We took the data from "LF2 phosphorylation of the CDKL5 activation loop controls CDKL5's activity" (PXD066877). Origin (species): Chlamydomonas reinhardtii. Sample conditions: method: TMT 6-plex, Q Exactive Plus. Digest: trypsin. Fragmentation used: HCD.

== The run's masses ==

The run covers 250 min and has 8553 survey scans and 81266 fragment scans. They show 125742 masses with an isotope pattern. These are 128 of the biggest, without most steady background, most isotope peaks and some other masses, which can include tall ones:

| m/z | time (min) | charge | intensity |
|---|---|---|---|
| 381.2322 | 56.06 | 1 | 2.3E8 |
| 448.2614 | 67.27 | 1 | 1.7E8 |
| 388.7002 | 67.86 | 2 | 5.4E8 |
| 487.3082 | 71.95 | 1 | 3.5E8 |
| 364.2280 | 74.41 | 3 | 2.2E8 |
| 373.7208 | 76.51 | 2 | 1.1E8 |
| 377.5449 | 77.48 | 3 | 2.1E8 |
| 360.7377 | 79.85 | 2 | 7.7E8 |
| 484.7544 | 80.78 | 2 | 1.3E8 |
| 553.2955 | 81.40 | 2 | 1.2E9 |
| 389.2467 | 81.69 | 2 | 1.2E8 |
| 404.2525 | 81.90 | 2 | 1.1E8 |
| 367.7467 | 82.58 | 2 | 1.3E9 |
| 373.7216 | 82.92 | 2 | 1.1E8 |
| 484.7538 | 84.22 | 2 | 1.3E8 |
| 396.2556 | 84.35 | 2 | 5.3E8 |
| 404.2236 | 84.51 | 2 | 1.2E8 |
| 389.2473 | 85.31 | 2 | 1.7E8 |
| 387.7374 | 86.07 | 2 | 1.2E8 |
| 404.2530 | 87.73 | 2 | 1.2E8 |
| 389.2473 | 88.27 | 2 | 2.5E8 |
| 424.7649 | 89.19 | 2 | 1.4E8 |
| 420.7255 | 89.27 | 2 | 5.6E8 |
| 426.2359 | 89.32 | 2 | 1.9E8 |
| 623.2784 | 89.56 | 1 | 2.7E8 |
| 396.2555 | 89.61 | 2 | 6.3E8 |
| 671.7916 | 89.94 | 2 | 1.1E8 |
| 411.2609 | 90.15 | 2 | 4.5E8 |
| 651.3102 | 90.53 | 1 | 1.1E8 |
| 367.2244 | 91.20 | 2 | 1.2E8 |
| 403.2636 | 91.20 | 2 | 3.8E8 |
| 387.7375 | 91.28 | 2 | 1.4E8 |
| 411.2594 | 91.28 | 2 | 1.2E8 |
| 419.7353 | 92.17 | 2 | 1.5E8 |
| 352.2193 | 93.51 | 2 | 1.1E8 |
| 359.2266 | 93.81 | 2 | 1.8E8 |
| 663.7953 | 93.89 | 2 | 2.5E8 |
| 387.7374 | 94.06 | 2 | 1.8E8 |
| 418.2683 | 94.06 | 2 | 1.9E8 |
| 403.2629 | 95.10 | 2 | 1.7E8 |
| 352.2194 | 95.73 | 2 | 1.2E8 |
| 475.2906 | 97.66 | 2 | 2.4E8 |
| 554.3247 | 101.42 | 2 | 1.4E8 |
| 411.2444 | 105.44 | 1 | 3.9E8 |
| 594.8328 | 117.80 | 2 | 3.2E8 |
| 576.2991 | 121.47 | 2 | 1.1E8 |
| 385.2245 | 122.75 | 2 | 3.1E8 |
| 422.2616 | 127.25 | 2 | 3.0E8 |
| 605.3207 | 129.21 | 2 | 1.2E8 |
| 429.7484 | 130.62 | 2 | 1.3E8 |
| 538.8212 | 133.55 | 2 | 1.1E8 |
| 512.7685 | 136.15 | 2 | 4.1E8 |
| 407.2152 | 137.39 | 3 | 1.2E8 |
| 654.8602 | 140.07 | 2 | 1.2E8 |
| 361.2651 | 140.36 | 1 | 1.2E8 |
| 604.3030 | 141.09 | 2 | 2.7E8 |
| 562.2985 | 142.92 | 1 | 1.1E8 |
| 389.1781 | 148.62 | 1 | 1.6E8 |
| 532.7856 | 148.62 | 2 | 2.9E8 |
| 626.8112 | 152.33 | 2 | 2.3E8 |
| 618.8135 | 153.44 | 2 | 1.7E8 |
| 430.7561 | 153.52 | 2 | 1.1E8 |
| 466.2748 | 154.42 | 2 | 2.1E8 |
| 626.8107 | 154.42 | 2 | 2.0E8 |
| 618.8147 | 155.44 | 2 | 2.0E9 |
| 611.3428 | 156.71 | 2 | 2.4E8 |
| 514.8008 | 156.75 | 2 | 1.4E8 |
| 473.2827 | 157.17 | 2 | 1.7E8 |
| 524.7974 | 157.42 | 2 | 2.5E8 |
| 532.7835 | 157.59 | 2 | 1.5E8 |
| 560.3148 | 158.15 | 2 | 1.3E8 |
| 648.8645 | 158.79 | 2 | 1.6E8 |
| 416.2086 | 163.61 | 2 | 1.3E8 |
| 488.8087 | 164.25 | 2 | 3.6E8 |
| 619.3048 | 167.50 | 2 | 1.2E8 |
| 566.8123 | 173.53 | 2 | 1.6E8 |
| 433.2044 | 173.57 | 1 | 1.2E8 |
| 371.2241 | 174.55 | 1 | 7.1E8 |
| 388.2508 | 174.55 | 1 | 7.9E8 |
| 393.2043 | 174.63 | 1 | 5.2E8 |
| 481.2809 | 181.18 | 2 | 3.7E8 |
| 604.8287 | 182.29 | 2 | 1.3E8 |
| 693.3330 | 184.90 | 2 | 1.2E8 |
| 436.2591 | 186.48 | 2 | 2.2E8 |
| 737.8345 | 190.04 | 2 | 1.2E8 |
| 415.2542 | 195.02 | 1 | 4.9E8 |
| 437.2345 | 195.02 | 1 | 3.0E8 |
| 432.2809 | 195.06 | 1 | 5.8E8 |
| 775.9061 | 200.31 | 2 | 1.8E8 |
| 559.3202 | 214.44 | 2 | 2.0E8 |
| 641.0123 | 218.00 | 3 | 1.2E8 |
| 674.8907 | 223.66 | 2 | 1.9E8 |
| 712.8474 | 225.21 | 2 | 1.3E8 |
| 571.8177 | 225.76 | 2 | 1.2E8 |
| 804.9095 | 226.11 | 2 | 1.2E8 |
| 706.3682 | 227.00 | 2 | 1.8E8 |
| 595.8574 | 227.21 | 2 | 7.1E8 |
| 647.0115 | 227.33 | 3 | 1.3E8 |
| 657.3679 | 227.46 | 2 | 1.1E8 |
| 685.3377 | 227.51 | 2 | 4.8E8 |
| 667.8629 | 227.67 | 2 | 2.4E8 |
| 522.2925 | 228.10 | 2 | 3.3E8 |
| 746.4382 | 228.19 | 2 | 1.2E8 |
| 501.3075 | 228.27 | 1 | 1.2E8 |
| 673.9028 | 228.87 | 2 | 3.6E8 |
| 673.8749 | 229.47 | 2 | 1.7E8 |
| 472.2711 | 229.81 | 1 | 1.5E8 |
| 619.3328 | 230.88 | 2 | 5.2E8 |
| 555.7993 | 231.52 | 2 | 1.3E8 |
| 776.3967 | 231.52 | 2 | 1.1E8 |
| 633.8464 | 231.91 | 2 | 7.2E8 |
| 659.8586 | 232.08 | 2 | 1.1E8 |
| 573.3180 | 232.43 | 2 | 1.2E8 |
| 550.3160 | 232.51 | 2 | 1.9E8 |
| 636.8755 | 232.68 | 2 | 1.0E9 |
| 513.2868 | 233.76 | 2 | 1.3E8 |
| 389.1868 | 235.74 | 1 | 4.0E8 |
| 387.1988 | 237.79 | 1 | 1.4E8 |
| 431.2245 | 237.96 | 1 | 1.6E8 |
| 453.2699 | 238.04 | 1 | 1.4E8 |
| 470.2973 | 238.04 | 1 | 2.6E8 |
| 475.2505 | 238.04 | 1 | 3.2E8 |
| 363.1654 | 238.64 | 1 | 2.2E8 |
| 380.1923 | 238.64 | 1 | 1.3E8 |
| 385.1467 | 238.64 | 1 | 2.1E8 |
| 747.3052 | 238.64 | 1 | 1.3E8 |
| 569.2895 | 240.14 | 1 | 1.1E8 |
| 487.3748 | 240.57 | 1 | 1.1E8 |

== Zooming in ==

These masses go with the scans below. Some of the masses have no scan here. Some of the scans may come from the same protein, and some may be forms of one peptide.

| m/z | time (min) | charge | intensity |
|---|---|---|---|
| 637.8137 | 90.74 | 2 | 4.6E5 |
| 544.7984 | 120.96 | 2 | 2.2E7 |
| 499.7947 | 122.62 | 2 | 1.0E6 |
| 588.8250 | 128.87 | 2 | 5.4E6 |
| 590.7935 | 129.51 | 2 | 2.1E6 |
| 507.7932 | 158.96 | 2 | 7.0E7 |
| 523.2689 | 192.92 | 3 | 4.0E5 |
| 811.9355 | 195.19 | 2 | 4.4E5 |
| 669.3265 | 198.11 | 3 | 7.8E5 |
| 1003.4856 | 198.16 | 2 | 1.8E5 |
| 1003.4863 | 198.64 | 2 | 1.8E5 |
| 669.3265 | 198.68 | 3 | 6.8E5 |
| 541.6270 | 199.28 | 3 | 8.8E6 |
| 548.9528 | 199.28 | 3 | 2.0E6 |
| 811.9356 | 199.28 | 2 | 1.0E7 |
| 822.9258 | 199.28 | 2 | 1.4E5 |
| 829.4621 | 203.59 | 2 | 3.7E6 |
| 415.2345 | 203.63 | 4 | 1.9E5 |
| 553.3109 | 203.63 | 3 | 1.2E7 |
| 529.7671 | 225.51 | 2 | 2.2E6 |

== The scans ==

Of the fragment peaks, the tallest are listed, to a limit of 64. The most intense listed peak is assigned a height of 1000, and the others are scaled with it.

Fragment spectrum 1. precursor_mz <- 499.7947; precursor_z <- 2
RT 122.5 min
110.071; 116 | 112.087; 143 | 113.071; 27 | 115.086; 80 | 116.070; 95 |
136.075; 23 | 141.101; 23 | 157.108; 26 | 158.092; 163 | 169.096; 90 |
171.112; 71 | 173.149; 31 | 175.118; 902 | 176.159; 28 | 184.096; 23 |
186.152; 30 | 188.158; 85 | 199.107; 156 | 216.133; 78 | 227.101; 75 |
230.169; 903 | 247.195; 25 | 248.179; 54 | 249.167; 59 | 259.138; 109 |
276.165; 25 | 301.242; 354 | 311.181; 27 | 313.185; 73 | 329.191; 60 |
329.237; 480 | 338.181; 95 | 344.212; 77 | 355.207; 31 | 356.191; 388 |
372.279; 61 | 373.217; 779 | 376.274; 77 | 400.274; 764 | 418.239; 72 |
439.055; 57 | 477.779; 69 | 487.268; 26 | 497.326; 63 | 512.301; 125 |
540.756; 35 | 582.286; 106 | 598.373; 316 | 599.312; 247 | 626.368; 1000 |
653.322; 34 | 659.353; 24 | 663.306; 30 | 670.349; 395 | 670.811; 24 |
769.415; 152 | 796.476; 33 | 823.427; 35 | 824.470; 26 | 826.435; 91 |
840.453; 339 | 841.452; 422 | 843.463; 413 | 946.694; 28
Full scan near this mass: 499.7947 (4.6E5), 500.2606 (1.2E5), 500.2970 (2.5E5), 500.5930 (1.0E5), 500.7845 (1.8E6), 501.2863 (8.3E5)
Ion assignments: 112.087 (imm(R-NH3)); 141.101 (internal-AP-CO); 157.108 (y1-H2O); 158.092 (y1-NH3); 169.096 (internal-AP); 171.112 (internal-PT-CO); 175.118 (y1); 199.107 (internal-PT); 227.101 (internal-PE); 230.169 (intact tag); 259.138 (y2-NH3); 276.165 (y2); 301.242 (a1); 329.237 (b1); 355.207 (y3-H2O); 356.191 (y3-NH3); 372.279 (a2); 373.217 (y3); 400.274 (b2); 497.326 (b3); 582.286 (y5-NH3); 598.373 (a4); 599.312 (y5); 626.368 (b4); 653.322 (y6-NH3); 670.349 (y6); 796.476 (a6); 824.470 (b6)
Rank 1: [TMT6plex]-VAPEPTR 0.99
Protein: Calcium-transporting ATPase (CHLRE_02g145100v5, A0A2K3E3U6)

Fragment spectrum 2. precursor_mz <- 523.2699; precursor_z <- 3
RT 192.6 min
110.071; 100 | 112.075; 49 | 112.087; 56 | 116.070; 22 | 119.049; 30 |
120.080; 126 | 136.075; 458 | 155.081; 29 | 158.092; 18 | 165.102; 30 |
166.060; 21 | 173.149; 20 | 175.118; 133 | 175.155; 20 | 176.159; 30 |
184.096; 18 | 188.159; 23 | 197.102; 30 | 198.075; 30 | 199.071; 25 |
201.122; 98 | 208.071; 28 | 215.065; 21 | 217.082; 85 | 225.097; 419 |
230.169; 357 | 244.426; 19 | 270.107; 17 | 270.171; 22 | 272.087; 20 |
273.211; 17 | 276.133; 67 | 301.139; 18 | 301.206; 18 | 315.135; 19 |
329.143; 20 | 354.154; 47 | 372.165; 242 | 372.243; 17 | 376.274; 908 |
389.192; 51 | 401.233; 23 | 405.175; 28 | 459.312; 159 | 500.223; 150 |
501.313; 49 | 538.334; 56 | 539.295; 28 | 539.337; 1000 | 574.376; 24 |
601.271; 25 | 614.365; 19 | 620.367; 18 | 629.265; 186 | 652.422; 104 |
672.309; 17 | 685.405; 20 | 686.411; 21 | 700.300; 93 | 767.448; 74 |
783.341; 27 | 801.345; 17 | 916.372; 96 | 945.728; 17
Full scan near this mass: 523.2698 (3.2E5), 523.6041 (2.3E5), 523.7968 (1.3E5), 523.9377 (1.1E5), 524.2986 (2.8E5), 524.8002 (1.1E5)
Ion assignments: 110.071 (imm(H)); 120.080 (imm(F)); 136.075 (imm(Y)); 197.102 (a2); 199.071 (internal-TD-H2O); 217.082 (internal-TD); 225.097 (b2); 230.169 (intact tag); 270.171 (y2++); 276.133 (internal-FQ); 315.135 (b5++); 329.143 (internal-QEA); 354.154 (b3-H2O); 372.165 (b3); 376.274 (y1); 405.175 (internal-FQE); 500.223 (b4); 539.337 (y2); 601.271 (a5); 629.265 (b5); 652.422 (y3); 672.309 (a6); 700.300 (b6); 767.448 (y4); 783.341 (b7-H2O); 801.345 (b7); 916.372 (b8)
Rank 1: SHFQEATDIYK[TMT6plex] 0.99
Protein: Intraflagellar transport protein 56 (DYF13, A8JA42)

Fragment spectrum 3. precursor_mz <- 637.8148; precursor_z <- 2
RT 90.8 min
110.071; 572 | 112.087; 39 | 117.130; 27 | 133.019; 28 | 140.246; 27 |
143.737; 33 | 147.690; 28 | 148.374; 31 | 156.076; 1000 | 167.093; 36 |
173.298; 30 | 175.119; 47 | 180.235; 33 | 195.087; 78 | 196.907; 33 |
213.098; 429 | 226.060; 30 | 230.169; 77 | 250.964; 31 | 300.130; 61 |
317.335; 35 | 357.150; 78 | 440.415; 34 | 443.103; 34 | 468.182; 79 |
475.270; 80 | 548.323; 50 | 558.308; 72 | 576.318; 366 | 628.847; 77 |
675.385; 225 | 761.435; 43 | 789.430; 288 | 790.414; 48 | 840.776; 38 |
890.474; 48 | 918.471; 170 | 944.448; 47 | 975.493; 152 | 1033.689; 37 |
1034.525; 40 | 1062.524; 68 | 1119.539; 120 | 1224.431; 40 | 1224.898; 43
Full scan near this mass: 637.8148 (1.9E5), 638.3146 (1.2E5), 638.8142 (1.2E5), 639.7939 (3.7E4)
Ion assignments: 110.071 (imm(H)); 156.076 (y1); 195.087 (y2-H2O); 213.098 (y2); 230.169 (intact tag); 300.130 (y3); 357.150 (y4); 468.182 (y5-H2O); 475.270 (b3); 548.323 (a4); 558.308 (b4-H2O); 576.318 (b4); 675.385 (b5); 761.435 (a6); 789.430 (b6); 890.474 (a7); 918.471 (b7); 975.493 (b8); 1034.525 (a9); 1062.524 (b9); 1119.539 (b10)
Rank 1: [TMT6plex]-SGTTVNEGSGH 0.99
Protein: Calcium-transporting ATPase (CHLRE_02g145100v5, A0A2K3E3U6)

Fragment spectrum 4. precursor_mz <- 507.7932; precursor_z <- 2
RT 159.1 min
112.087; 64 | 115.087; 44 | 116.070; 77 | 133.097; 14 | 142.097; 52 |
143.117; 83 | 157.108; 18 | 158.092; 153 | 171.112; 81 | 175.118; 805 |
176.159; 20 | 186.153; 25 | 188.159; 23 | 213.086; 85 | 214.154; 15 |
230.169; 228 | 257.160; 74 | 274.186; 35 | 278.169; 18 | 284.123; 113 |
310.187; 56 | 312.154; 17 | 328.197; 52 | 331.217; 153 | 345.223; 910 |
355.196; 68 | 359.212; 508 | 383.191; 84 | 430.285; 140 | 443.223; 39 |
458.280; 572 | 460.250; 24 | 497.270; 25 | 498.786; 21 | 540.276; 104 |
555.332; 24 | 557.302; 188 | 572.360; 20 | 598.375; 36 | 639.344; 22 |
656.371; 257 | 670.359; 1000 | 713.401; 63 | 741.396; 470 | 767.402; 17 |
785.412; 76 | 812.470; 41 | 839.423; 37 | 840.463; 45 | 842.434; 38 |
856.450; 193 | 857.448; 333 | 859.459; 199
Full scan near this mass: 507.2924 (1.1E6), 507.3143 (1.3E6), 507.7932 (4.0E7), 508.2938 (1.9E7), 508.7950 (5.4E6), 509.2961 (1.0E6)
Ion assignments: 112.087 (imm(R-NH3)); 143.117 (internal-AV-CO); 157.108 (y1-H2O); 158.092 (y1-NH3); 171.112 (internal-AV); 175.118 (y1); 213.086 (internal-PD); 230.169 (intact tag); 257.160 (y2-NH3); 274.186 (y2); 284.123 (internal-PDA); 312.154 (internal-VPD); 328.197 (y3-NH3); 331.217 (a1); 345.223 (y3); 359.212 (b1); 383.191 (internal-VPDA); 430.285 (a2); 443.223 (y4-NH3); 458.280 (b2); 460.250 (y4); 498.786 (parent-H2O++); 540.276 (y5-NH3); 555.332 (b3); 557.302 (y5); 639.344 (y6-NH3); 656.371 (y6); 670.359 (b4); 713.401 (a5); 741.396 (b5); 812.470 (a6); 840.463 (b6)
Rank 1: [TMT6plex]-EVPDAVR 0.99
Protein: Calcium-transporting ATPase (CHLRE_02g145100v5, A0A2K3E3U6)

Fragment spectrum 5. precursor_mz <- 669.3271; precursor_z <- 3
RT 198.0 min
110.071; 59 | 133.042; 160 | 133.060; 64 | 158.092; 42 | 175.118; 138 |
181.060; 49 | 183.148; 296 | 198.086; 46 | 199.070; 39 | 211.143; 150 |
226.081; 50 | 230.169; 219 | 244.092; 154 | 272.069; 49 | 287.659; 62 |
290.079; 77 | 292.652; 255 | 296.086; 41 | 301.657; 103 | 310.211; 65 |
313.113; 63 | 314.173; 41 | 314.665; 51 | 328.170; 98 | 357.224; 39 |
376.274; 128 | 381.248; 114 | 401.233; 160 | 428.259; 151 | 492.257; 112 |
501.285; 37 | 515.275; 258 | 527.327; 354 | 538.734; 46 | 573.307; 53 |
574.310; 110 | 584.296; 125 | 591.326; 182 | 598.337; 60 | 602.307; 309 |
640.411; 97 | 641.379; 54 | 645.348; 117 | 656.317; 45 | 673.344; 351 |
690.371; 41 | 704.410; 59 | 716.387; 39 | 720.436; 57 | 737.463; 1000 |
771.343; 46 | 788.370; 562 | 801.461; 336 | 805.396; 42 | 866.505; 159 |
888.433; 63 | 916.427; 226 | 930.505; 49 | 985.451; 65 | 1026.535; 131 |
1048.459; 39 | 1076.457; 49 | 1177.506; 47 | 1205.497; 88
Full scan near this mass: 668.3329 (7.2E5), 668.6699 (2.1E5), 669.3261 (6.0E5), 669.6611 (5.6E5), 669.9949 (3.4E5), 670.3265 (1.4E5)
Ion assignments: 133.042 (imm(C(cam))); 158.092 (y1-NH3); 175.118 (y1); 230.169 (intact tag); 310.211 (internal-PIV); 357.224 (y3-CH4SO); 381.248 (internal-PIVA); 401.233 (b2); 428.259 (y4-CH4SO); 492.257 (y4); 515.275 (b3); 527.327 (y5-CH4SO); 574.310 (a4); 584.296 (b4-H2O); 591.326 (y5); 602.307 (b4); 640.411 (y6-CH4SO); 645.348 (a5); 656.317 (b5-NH3); 673.344 (b5); 704.410 (y6); 737.463 (y7-CH4SO); 771.343 (b6-NH3); 788.370 (b6); 801.461 (y7); 866.505 (y8-CH4SO); 888.433 (a7); 916.427 (b7); 930.505 (y8); 1026.535 (y9-CH4SO); 1048.459 (a8); 1076.457 (b8); 1177.506 (a9); 1205.497 (b9)
Rank 1: [TMT6plex]-GNNSADQC[Carbamidomethyl]EPIVAVM[Oxidation]R 0.99
Protein: Intraflagellar transport protein 56 (DYF13, A8JA42)

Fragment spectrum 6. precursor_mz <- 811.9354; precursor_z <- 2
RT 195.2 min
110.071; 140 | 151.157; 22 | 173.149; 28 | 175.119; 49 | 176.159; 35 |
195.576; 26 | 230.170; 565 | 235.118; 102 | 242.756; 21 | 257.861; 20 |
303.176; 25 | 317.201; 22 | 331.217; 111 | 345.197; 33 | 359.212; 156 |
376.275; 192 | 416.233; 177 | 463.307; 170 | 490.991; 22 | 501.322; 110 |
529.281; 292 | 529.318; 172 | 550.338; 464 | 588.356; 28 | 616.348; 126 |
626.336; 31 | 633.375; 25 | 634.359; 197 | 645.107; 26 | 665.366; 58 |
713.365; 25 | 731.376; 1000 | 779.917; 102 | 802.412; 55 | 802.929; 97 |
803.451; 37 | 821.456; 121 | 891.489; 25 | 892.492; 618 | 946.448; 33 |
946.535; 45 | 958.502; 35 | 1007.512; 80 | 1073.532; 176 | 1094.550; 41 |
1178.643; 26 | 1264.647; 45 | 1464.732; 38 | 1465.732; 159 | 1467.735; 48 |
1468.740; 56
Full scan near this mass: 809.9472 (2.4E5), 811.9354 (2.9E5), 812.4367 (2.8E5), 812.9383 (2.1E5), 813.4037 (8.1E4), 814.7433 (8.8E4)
Ion assignments: 230.170 (intact tag); 331.217 (a1); 359.212 (b1); 376.275 (y1); 416.233 (b2); 463.307 (y2); 501.322 (a3); 529.318 (b3); 550.338 (y3); 588.356 (a4); 616.348 (b4); 665.366 (y4); 713.365 (b5-H2O); 731.376 (b5); 802.412 (b6); 802.929 (parent-H2O++); 803.451 (y6-H2O); 821.456 (y6); 892.492 (y7); 958.502 (b8); 1007.512 (y8); 1073.532 (b9); 1094.550 (y9); 1264.647 (y11)
Rank 1: [TMT6plex]-EGLSDAGVDSSK[TMT6plex] 0.99
Protein: Calcium-transporting ATPase (CHLRE_02g145100v5, A0A2K3E3U6)

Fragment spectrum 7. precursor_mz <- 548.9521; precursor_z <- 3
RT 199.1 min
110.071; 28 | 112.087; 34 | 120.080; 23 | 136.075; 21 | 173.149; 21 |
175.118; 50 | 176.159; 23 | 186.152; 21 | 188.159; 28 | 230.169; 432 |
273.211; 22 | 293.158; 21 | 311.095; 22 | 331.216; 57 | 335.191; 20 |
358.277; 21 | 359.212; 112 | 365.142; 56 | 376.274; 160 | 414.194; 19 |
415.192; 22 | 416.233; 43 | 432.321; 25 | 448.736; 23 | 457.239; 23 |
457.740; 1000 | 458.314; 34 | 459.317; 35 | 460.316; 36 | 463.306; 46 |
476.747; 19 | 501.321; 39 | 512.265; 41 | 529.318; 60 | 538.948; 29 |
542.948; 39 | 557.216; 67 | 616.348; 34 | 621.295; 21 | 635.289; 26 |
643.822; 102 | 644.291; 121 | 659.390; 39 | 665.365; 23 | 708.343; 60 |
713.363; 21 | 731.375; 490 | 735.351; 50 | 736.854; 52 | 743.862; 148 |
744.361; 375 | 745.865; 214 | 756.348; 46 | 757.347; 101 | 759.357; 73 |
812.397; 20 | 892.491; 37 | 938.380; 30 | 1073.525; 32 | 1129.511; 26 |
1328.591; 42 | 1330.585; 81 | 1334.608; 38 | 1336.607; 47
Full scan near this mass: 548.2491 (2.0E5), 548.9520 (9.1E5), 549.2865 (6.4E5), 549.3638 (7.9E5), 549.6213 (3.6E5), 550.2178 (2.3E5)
Compared with scan 6, the neutral mass is about 21.98 Da heavier. Shared peaks include that scan's b1, b2, b3, b4, b5, y1 and y2.
Ion assignments: 230.169 (intact tag); 331.216 (a1); 359.212 (b1); 365.142 (internal-AGVD[Cation:Na]); 376.274 (y1); 416.233 (b2); 448.736 (y7-H2O++); 457.740 (y7++); 463.306 (y2); 501.321 (a3); 529.318 (b3); 542.948 (parent-H2O+++); 616.348 (b4); 643.822 (y11++); 713.363 (b5-H2O); 731.375 (b5)
Rank 1: [TMT6plex]-EGLSDAGVDSSK[TMT6plex] and a sodium ion in place of a proton (+21.982 Da), position not fixed by the fragments 0.90
Protein: Calcium-transporting ATPase (CHLRE_02g145100v5, A0A2K3E3U6)

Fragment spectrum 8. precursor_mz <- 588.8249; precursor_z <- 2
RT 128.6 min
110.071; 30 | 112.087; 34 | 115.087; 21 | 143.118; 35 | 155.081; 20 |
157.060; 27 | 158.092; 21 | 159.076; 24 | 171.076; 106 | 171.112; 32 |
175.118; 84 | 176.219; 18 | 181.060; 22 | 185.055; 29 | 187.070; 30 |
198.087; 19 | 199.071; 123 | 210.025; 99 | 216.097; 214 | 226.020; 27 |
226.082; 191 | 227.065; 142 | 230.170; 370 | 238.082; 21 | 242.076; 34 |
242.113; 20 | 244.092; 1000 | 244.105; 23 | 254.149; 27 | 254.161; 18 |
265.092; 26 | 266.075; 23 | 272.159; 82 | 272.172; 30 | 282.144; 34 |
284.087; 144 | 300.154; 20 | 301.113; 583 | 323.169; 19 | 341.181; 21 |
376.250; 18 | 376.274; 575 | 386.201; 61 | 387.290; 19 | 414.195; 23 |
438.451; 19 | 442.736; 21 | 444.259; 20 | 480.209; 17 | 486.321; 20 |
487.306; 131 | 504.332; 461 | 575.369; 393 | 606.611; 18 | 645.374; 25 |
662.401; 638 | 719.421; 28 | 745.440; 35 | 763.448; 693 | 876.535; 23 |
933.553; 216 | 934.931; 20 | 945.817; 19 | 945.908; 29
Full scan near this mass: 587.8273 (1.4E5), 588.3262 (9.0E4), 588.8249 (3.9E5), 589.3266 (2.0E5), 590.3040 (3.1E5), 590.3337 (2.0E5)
Ion assignments: 143.118 (internal-GL-CO); 159.076 (internal-SA); 171.112 (internal-GL); 187.070 (internal-EG); 216.097 (a2); 226.082 (b2-H2O); 227.065 (b2-NH3); 230.170 (intact tag); 244.092 (b2); 254.149 (internal-GLT-H2O); 272.159 (internal-GLT); 282.144 (internal-EGL-H2O); 284.087 (b3-NH3); 300.154 (internal-EGL); 301.113 (b3); 376.274 (y1); 386.201 (a4); 414.195 (b4); 486.321 (y2-H2O); 487.306 (y2-NH3); 504.332 (y2); 575.369 (y3); 645.374 (y4-NH3); 662.401 (y4); 745.440 (y5-H2O); 763.448 (y5); 876.535 (y6); 933.553 (y7)
Rank 1: NEGLTSAQK[TMT6plex] 0.99
Protein: Calcium-transporting ATPase (CHLRE_02g145100v5, A0A2K3E3U6)

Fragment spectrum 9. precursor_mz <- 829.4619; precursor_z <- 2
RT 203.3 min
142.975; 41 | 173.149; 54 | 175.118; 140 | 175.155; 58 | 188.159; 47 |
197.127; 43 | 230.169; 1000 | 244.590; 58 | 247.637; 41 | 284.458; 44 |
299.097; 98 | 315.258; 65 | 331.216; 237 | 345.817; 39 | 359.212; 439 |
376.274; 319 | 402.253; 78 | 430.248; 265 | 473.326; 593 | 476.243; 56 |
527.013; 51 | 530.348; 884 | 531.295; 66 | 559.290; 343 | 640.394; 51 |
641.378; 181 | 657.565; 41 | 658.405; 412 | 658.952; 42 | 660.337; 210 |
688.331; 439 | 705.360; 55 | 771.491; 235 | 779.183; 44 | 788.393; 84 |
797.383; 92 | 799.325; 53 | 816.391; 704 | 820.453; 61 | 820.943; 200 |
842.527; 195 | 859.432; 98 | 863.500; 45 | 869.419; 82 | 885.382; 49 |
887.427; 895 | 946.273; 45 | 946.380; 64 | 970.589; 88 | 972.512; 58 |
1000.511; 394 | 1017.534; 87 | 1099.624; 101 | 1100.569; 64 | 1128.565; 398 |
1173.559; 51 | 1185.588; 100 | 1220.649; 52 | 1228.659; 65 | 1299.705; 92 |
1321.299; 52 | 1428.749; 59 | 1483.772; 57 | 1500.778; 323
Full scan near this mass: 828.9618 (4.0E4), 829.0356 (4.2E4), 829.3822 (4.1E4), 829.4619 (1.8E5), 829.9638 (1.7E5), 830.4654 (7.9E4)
Ion assignments: 230.169 (intact tag); 331.216 (a1); 359.212 (b1); 376.274 (y1); 402.253 (a2); 430.248 (b2); 473.326 (y2); 530.348 (y3); 531.295 (a3); 559.290 (b3); 640.394 (y4-H2O); 641.378 (y4-NH3); 658.405 (y4); 660.337 (a4); 688.331 (b4); 771.491 (y5); 788.393 (a5); 816.391 (b5); 820.453 (parent-H2O++); 820.943 (parent-NH3++); 842.527 (y6); 859.432 (a6); 869.419 (b6-H2O); 887.427 (b6); 970.589 (y7); 972.512 (a7); 1000.511 (b7); 1099.624 (y8); 1100.569 (a8); 1128.565 (b8); 1185.588 (b9); 1228.659 (y9); 1299.705 (y10)
Rank 1: [TMT6plex]-EAEEQALQGPK[TMT6plex] 0.99
Protein: Intraflagellar transport protein 56 (DYF13, A8JA42)

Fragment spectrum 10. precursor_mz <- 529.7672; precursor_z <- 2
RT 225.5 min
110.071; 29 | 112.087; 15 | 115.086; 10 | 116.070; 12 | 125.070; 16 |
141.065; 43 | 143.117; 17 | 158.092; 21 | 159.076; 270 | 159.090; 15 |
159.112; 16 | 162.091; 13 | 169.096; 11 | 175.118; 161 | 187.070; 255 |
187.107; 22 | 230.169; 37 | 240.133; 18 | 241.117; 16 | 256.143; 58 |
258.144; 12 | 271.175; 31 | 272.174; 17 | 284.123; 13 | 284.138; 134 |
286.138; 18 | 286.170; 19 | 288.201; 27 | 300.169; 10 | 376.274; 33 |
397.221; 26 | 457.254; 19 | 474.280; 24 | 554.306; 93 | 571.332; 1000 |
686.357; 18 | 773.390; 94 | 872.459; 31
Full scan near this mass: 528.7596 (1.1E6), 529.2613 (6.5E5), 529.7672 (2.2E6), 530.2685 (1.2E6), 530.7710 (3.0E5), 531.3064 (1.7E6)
Ion assignments: 112.087 (imm(R-NH3)); 158.092 (y1-NH3); 159.076 (a2); 159.090 (imm(W)); 159.112 (internal-VS-CO); 169.096 (internal-VS-H2O); 175.118 (y1); 187.070 (b2); 187.107 (internal-VS); 256.143 (internal-PW-CO); 258.144 (a3); 271.175 (y2-NH3); 272.174 (internal-WI-CO); 284.138 (internal-PW); 286.138 (b3); 286.170 (y4++); 288.201 (y2); 300.169 (internal-WI); 397.221 (internal-PWI); 457.254 (y3-NH3); 474.280 (y3); 554.306 (y4-NH3); 571.332 (y4); 686.357 (y5); 773.390 (y6); 872.459 (y7)
Rank 1: DAVSDPWIR 0.99
Protein: Calcium-transporting ATPase (CHLRE_02g145100v5, A0A2K3E3U6)

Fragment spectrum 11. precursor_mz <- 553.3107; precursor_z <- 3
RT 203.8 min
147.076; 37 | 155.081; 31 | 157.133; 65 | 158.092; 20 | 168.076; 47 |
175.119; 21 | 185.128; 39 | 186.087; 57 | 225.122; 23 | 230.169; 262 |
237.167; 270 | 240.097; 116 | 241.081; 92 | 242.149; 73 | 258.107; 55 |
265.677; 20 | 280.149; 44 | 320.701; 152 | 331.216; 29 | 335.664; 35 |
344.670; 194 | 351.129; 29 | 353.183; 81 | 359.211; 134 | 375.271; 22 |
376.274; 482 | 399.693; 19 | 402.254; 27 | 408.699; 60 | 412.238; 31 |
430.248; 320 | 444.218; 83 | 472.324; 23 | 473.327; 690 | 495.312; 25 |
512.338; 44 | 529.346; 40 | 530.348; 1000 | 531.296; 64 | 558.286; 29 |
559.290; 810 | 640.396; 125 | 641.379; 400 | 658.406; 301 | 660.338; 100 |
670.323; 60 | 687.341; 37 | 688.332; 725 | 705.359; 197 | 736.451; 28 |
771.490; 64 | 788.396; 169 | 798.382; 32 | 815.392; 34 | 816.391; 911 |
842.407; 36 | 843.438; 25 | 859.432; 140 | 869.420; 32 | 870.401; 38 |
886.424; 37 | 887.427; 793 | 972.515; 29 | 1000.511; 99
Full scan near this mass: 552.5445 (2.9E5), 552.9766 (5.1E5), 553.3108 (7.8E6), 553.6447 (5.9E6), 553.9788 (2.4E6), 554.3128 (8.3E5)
Same neutral mass as scan 9, at another charge and at about the same time. Recurring here: that scan's b5, b6, b7, y1, y2, y3, y4 and y5.
Ion assignments: 155.081 (internal-GP); 157.133 (internal-AL-CO); 158.092 (internal-QG-CO); 185.128 (internal-AL); 186.087 (internal-QG); 230.169 (intact tag); 237.167 (y2++); 240.097 (internal-EQ-H2O); 242.149 (internal-LQ); 258.107 (internal-EQ); 265.677 (y3++); 331.216 (a1); 359.211 (b1); 376.274 (y1); 402.254 (a2); 412.238 (b2-H2O); 430.248 (b2); 473.327 (y2); 512.338 (y3-H2O); 530.348 (y3); 531.296 (a3); 559.290 (b3); 640.396 (y4-H2O); 641.379 (y4-NH3); 658.406 (y4); 660.338 (a4); 670.323 (b4-H2O); 688.332 (b4); 771.490 (y5); 788.396 (a5); 798.382 (b5-H2O); 816.391 (b5); 859.432 (a6); 869.420 (b6-H2O); 870.401 (b6-NH3); 887.427 (b6); 972.515 (a7); 1000.511 (b7)
Rank 1: [TMT6plex]-EAEEQALQGPK[TMT6plex] 0.99
Protein: Intraflagellar transport protein 56 (DYF13, A8JA42)

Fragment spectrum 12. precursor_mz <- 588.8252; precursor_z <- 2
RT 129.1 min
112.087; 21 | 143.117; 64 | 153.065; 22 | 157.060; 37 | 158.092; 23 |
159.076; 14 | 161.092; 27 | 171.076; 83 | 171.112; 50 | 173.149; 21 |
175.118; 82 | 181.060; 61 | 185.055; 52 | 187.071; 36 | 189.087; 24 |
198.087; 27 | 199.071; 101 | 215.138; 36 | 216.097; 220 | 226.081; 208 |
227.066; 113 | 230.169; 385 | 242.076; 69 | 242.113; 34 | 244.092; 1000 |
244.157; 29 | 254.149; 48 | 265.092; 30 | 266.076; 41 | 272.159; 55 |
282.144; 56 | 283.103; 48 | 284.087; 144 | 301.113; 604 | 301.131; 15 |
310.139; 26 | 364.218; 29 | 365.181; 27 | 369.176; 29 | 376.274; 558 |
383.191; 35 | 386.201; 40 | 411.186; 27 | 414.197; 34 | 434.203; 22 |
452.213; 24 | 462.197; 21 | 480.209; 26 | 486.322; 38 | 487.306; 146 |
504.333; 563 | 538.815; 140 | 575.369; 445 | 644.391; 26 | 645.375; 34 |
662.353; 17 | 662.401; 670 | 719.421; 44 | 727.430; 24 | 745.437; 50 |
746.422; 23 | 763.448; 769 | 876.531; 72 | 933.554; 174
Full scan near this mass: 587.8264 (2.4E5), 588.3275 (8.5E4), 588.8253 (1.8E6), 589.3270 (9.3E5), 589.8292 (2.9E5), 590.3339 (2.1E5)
Same precursor as scan 8. Recurring here: that scan's b4, y1, y2, y3, y4, y5, y6 and y7.
Ion assignments: 143.117 (internal-GL-CO); 159.076 (internal-SA); 161.092 (internal-TS-CO); 171.076 (internal-TS-H2O); 171.112 (internal-GL); 187.071 (internal-EG); 189.087 (internal-TS); 215.138 (internal-LT); 216.097 (a2); 226.081 (b2-H2O); 227.066 (b2-NH3); 230.169 (intact tag); 244.092 (b2); 254.149 (internal-GLT-H2O); 272.159 (internal-GLT); 283.103 (b3-H2O); 284.087 (b3-NH3); 301.113 (b3); 376.274 (y1); 386.201 (a4); 414.197 (b4); 486.322 (y2-H2O); 487.306 (y2-NH3); 504.333 (y2); 575.369 (y3); 644.391 (y4-H2O); 645.375 (y4-NH3); 662.401 (y4); 745.437 (y5-H2O); 746.422 (y5-NH3); 763.448 (y5); 876.531 (y6); 933.554 (y7)
Rank 1: NEGLTSAQK[TMT6plex] 0.99
Protein: Calcium-transporting ATPase (CHLRE_02g145100v5, A0A2K3E3U6)

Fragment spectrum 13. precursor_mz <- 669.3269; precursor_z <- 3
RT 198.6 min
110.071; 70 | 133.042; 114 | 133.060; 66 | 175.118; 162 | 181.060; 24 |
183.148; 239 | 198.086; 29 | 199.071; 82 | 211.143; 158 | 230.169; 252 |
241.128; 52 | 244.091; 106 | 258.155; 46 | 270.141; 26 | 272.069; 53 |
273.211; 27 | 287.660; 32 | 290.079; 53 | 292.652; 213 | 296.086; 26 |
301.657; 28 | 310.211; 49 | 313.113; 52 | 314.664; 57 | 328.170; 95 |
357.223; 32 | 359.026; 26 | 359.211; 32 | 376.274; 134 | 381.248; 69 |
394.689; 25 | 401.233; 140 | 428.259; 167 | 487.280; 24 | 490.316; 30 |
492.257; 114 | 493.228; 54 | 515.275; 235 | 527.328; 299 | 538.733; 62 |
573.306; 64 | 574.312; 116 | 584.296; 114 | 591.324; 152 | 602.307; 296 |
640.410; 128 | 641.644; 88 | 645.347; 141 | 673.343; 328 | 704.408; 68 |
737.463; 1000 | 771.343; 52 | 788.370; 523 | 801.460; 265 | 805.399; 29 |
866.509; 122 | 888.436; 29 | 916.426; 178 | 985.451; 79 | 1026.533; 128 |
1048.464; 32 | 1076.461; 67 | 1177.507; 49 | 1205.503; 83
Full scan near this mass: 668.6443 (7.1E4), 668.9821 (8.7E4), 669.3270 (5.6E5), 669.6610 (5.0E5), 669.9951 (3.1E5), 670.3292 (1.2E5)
The same precursor as scan 5. Recurring here: that scan's b7, b8, b9, y1, y4, y5, y6 and y7.
Ion assignments: 133.042 (imm(C(cam))); 175.118 (y1); 230.169 (intact tag); 258.155 (y2-CH4SO); 310.211 (internal-PIV); 357.223 (y3-CH4SO); 381.248 (internal-PIVA); 401.233 (b2); 428.259 (y4-CH4SO); 487.280 (a3); 492.257 (y4); 515.275 (b3); 527.328 (y5-CH4SO); 574.312 (a4); 584.296 (b4-H2O); 591.324 (y5); 602.307 (b4); 640.410 (y6-CH4SO); 645.347 (a5); 673.343 (b5); 704.408 (y6); 737.463 (y7-CH4SO); 771.343 (b6-NH3); 788.370 (b6); 801.460 (y7); 866.509 (y8-CH4SO); 888.436 (a7); 916.426 (b7); 1026.533 (y9-CH4SO); 1048.464 (a8); 1076.461 (b8); 1177.507 (a9); 1205.503 (b9)
Rank 1: [TMT6plex]-GNNSADQC[Carbamidomethyl]EPIVAVM[Oxidation]R 0.99
Protein: Intraflagellar transport protein 56 (DYF13, A8JA42)

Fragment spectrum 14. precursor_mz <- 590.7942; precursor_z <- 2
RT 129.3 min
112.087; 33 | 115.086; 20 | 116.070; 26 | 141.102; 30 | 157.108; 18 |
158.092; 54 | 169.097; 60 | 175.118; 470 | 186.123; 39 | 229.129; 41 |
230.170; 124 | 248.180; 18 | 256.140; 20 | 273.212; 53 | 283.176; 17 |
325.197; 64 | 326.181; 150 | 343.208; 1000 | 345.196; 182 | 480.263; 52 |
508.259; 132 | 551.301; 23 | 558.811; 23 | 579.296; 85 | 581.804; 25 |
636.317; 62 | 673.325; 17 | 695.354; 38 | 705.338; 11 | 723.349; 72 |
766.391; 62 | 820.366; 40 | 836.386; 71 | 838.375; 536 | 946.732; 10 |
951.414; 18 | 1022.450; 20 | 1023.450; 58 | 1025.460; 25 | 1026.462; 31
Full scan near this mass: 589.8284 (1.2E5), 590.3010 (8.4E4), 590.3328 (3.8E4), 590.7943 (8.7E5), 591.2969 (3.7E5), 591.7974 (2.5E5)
Ion assignments: 112.087 (imm(R-NH3)); 141.102 (internal-PA-CO); 157.108 (y1-H2O); 158.092 (y1-NH3); 169.097 (internal-PA); 175.118 (y1); 229.129 (y2-NH3); 230.170 (intact tag); 325.197 (y3-H2O); 326.181 (y3-NH3); 343.208 (y3); 345.196 (b1); 480.263 (a2); 508.259 (b2); 551.301 (a3); 579.296 (b3); 636.317 (b4); 673.325 (y7); 695.354 (a5); 705.338 (b5-H2O); 723.349 (b5); 820.366 (b6-H2O); 836.386 (y8); 838.375 (b6)
Rank 1: [TMT6plex]-DYAGSDPAR 0.99
Protein: Calcium-transporting ATPase (CHLRE_02g145100v5, A0A2K3E3U6)

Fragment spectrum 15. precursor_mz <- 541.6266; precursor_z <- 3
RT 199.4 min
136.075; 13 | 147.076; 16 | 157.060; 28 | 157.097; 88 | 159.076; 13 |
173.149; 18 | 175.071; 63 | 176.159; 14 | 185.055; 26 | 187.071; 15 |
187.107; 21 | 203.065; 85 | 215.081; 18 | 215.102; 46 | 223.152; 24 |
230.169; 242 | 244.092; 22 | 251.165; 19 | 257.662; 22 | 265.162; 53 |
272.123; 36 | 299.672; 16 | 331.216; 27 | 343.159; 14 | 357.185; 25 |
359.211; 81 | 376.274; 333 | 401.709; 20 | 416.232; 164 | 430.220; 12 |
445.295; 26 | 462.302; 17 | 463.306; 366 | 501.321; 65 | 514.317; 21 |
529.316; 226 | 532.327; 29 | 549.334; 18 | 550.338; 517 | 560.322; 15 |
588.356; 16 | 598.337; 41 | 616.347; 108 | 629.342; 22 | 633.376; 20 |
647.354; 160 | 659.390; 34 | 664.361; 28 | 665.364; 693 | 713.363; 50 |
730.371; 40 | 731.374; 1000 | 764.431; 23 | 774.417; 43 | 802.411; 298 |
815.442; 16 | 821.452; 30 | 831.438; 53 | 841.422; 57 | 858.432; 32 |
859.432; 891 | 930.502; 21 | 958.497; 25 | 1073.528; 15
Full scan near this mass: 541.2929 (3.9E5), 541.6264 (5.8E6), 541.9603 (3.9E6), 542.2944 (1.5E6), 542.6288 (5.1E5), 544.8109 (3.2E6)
The same neutral mass as scan 6, at another charge, but 4 min later. The peaks in common include scan 6's b6, b8, b9, y1, y2, y3, y4 and y6.
Ion assignments: 147.076 (internal-SS-CO); 157.060 (internal-SS-H2O); 157.097 (internal-GV); 159.076 (internal-DA-CO); 175.071 (internal-SS); 185.055 (internal-SD-H2O); 187.071 (internal-DA); 187.107 (internal-VD-CO); 203.065 (internal-SD); 215.102 (internal-VD); 223.152 (y2-H2O++); 230.169 (intact tag); 244.092 (internal-DAG); 272.123 (internal-GVD); 331.216 (a1); 343.159 (internal-DAGV); 359.211 (b1); 376.274 (y1); 416.232 (b2); 445.295 (y2-H2O); 463.306 (y2); 501.321 (a3); 529.316 (b3); 532.327 (y3-H2O); 550.338 (y3); 588.356 (a4); 598.337 (b4-H2O); 616.347 (b4); 647.354 (y4-H2O); 665.364 (y4); 713.363 (b5-H2O); 731.374 (b5); 764.431 (y5); 774.417 (a6); 802.411 (b6); 821.452 (y6); 831.438 (a7); 841.422 (b7-H2O); 859.432 (b7); 930.502 (a8); 958.497 (b8); 1073.528 (b9)
Rank 1: [TMT6plex]-EGLSDAGVDSSK[TMT6plex] 0.99
Protein: Calcium-transporting ATPase (CHLRE_02g145100v5, A0A2K3E3U6)

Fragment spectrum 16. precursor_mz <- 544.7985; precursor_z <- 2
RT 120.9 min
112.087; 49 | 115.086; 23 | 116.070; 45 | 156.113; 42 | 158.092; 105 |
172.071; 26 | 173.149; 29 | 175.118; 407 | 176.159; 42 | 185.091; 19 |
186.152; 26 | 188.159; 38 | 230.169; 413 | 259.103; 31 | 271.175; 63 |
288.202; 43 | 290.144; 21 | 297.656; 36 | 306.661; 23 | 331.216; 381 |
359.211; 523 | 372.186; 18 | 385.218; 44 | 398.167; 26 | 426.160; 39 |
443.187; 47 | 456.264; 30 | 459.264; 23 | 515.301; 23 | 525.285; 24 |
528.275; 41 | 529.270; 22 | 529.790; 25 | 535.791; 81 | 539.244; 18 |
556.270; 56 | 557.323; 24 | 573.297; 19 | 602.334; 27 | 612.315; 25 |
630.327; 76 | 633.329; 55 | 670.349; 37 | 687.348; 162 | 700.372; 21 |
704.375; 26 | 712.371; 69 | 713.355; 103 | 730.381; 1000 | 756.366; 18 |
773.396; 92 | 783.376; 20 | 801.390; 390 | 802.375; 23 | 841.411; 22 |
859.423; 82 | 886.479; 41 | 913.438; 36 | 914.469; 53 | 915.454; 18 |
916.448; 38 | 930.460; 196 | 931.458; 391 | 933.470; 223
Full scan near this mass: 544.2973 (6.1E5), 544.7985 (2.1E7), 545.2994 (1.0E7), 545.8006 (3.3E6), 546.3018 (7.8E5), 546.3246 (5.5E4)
Ion assignments: 112.087 (imm(R-NH3)); 158.092 (y1-NH3); 172.071 (internal-GN); 175.118 (y1); 185.091 (internal-PS); 230.169 (intact tag); 259.103 (internal-SGN); 271.175 (y2-NH3); 288.202 (y2); 331.216 (a1); 359.211 (b1); 372.186 (internal-SGNL); 385.218 (y3-NH3); 443.187 (internal-PSSGN); 456.264 (b2); 459.264 (y4); 515.301 (a3); 525.285 (b3-H2O); 529.270 (y5-NH3); 535.791 (parent-H2O++); 556.270 (internal-PSSGNL); 602.334 (a4); 612.315 (b4-H2O); 630.327 (b4); 633.329 (y6); 687.348 (b5); 712.371 (y7-H2O); 713.355 (y7-NH3); 730.381 (y7); 773.396 (a6); 783.376 (b6-H2O); 801.390 (b6); 886.479 (a7); 914.469 (b7)
Rank 1: [TMT6plex]-EPSSGNLR 0.99
Protein: Calcium-transporting ATPase (CHLRE_02g145100v5, A0A2K3E3U6)

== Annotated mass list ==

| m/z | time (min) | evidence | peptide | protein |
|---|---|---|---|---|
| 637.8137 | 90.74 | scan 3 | [TMT6plex]-SGTTVNEGSGH | Calcium-transporting ATPase (A0A2K3E3U6) |
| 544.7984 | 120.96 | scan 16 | [TMT6plex]-EPSSGNLR | Calcium-transporting ATPase (A0A2K3E3U6) |
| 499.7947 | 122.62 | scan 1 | [TMT6plex]-VAPEPTR | Calcium-transporting ATPase (A0A2K3E3U6) |
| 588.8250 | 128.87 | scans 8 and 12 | NEGLTSAQK[TMT6plex] | Calcium-transporting ATPase (A0A2K3E3U6) |
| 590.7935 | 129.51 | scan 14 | [TMT6plex]-DYAGSDPAR | Calcium-transporting ATPase (A0A2K3E3U6) |
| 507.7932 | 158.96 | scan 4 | [TMT6plex]-EVPDAVR | Calcium-transporting ATPase (A0A2K3E3U6) |
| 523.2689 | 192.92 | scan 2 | SHFQEATDIYK[TMT6plex] | DYF13 |
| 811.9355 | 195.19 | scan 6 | [TMT6plex]-EGLSDAGVDSSK[TMT6plex] | Calcium-transporting ATPase (A0A2K3E3U6) |
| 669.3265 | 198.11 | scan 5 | [TMT6plex]-GNNSADQC[Carbamidomethyl]EPIVAVM[Oxidation]R | DYF13 |
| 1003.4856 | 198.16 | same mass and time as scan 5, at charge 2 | [TMT6plex]-GNNSADQC[Carbamidomethyl]EPIVAVM[Oxidation]R | DYF13 |
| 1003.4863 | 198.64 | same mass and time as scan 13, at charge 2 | [TMT6plex]-GNNSADQC[Carbamidomethyl]EPIVAVM[Oxidation]R | DYF13 |
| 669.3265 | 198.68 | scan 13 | [TMT6plex]-GNNSADQC[Carbamidomethyl]EPIVAVM[Oxidation]R | DYF13 |
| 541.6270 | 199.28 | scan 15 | [TMT6plex]-EGLSDAGVDSSK[TMT6plex] | Calcium-transporting ATPase (A0A2K3E3U6) |
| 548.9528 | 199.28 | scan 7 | [TMT6plex]-EGLSDAGVDSSK[TMT6plex] and a sodium ion in place of a proton (+21.982 Da), position not fixed by the fragments | Calcium-transporting ATPase (A0A2K3E3U6) |
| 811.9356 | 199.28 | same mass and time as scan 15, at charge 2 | [TMT6plex]-EGLSDAGVDSSK[TMT6plex] | Calcium-transporting ATPase (A0A2K3E3U6) |
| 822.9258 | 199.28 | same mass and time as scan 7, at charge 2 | [TMT6plex]-EGLSDAGVDSSK[TMT6plex] and a sodium ion in place of a proton (+21.982 Da), position not fixed by the fragments | Calcium-transporting ATPase (A0A2K3E3U6) |
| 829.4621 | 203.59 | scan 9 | [TMT6plex]-EAEEQALQGPK[TMT6plex] | DYF13 |
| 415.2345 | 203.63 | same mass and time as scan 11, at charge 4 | [TMT6plex]-EAEEQALQGPK[TMT6plex] | DYF13 |
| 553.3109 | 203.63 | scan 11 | [TMT6plex]-EAEEQALQGPK[TMT6plex] | DYF13 |
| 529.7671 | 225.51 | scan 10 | DAVSDPWIR | Calcium-transporting ATPase (A0A2K3E3U6) |

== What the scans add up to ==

- Scans 1, 3, 4, 6, 7, 8, 10, 12, 14, 15 and 16: 8 peptides of Calcium-transporting ATPase (CHLRE_02g145100v5, A0A2K3E3U6). These scans cover residues 60-71, 225-244, 489-496, 552-560, 590-596, 929-937 and 1158-1164 of its 1184 residues.
- Scans 2, 5, 9, 11 and 13: 3 peptides of Intraflagellar transport protein 56 (DYF13, A8JA42). These scans cover residues 109-119, 165-175 and 530-545 of its 555 residues.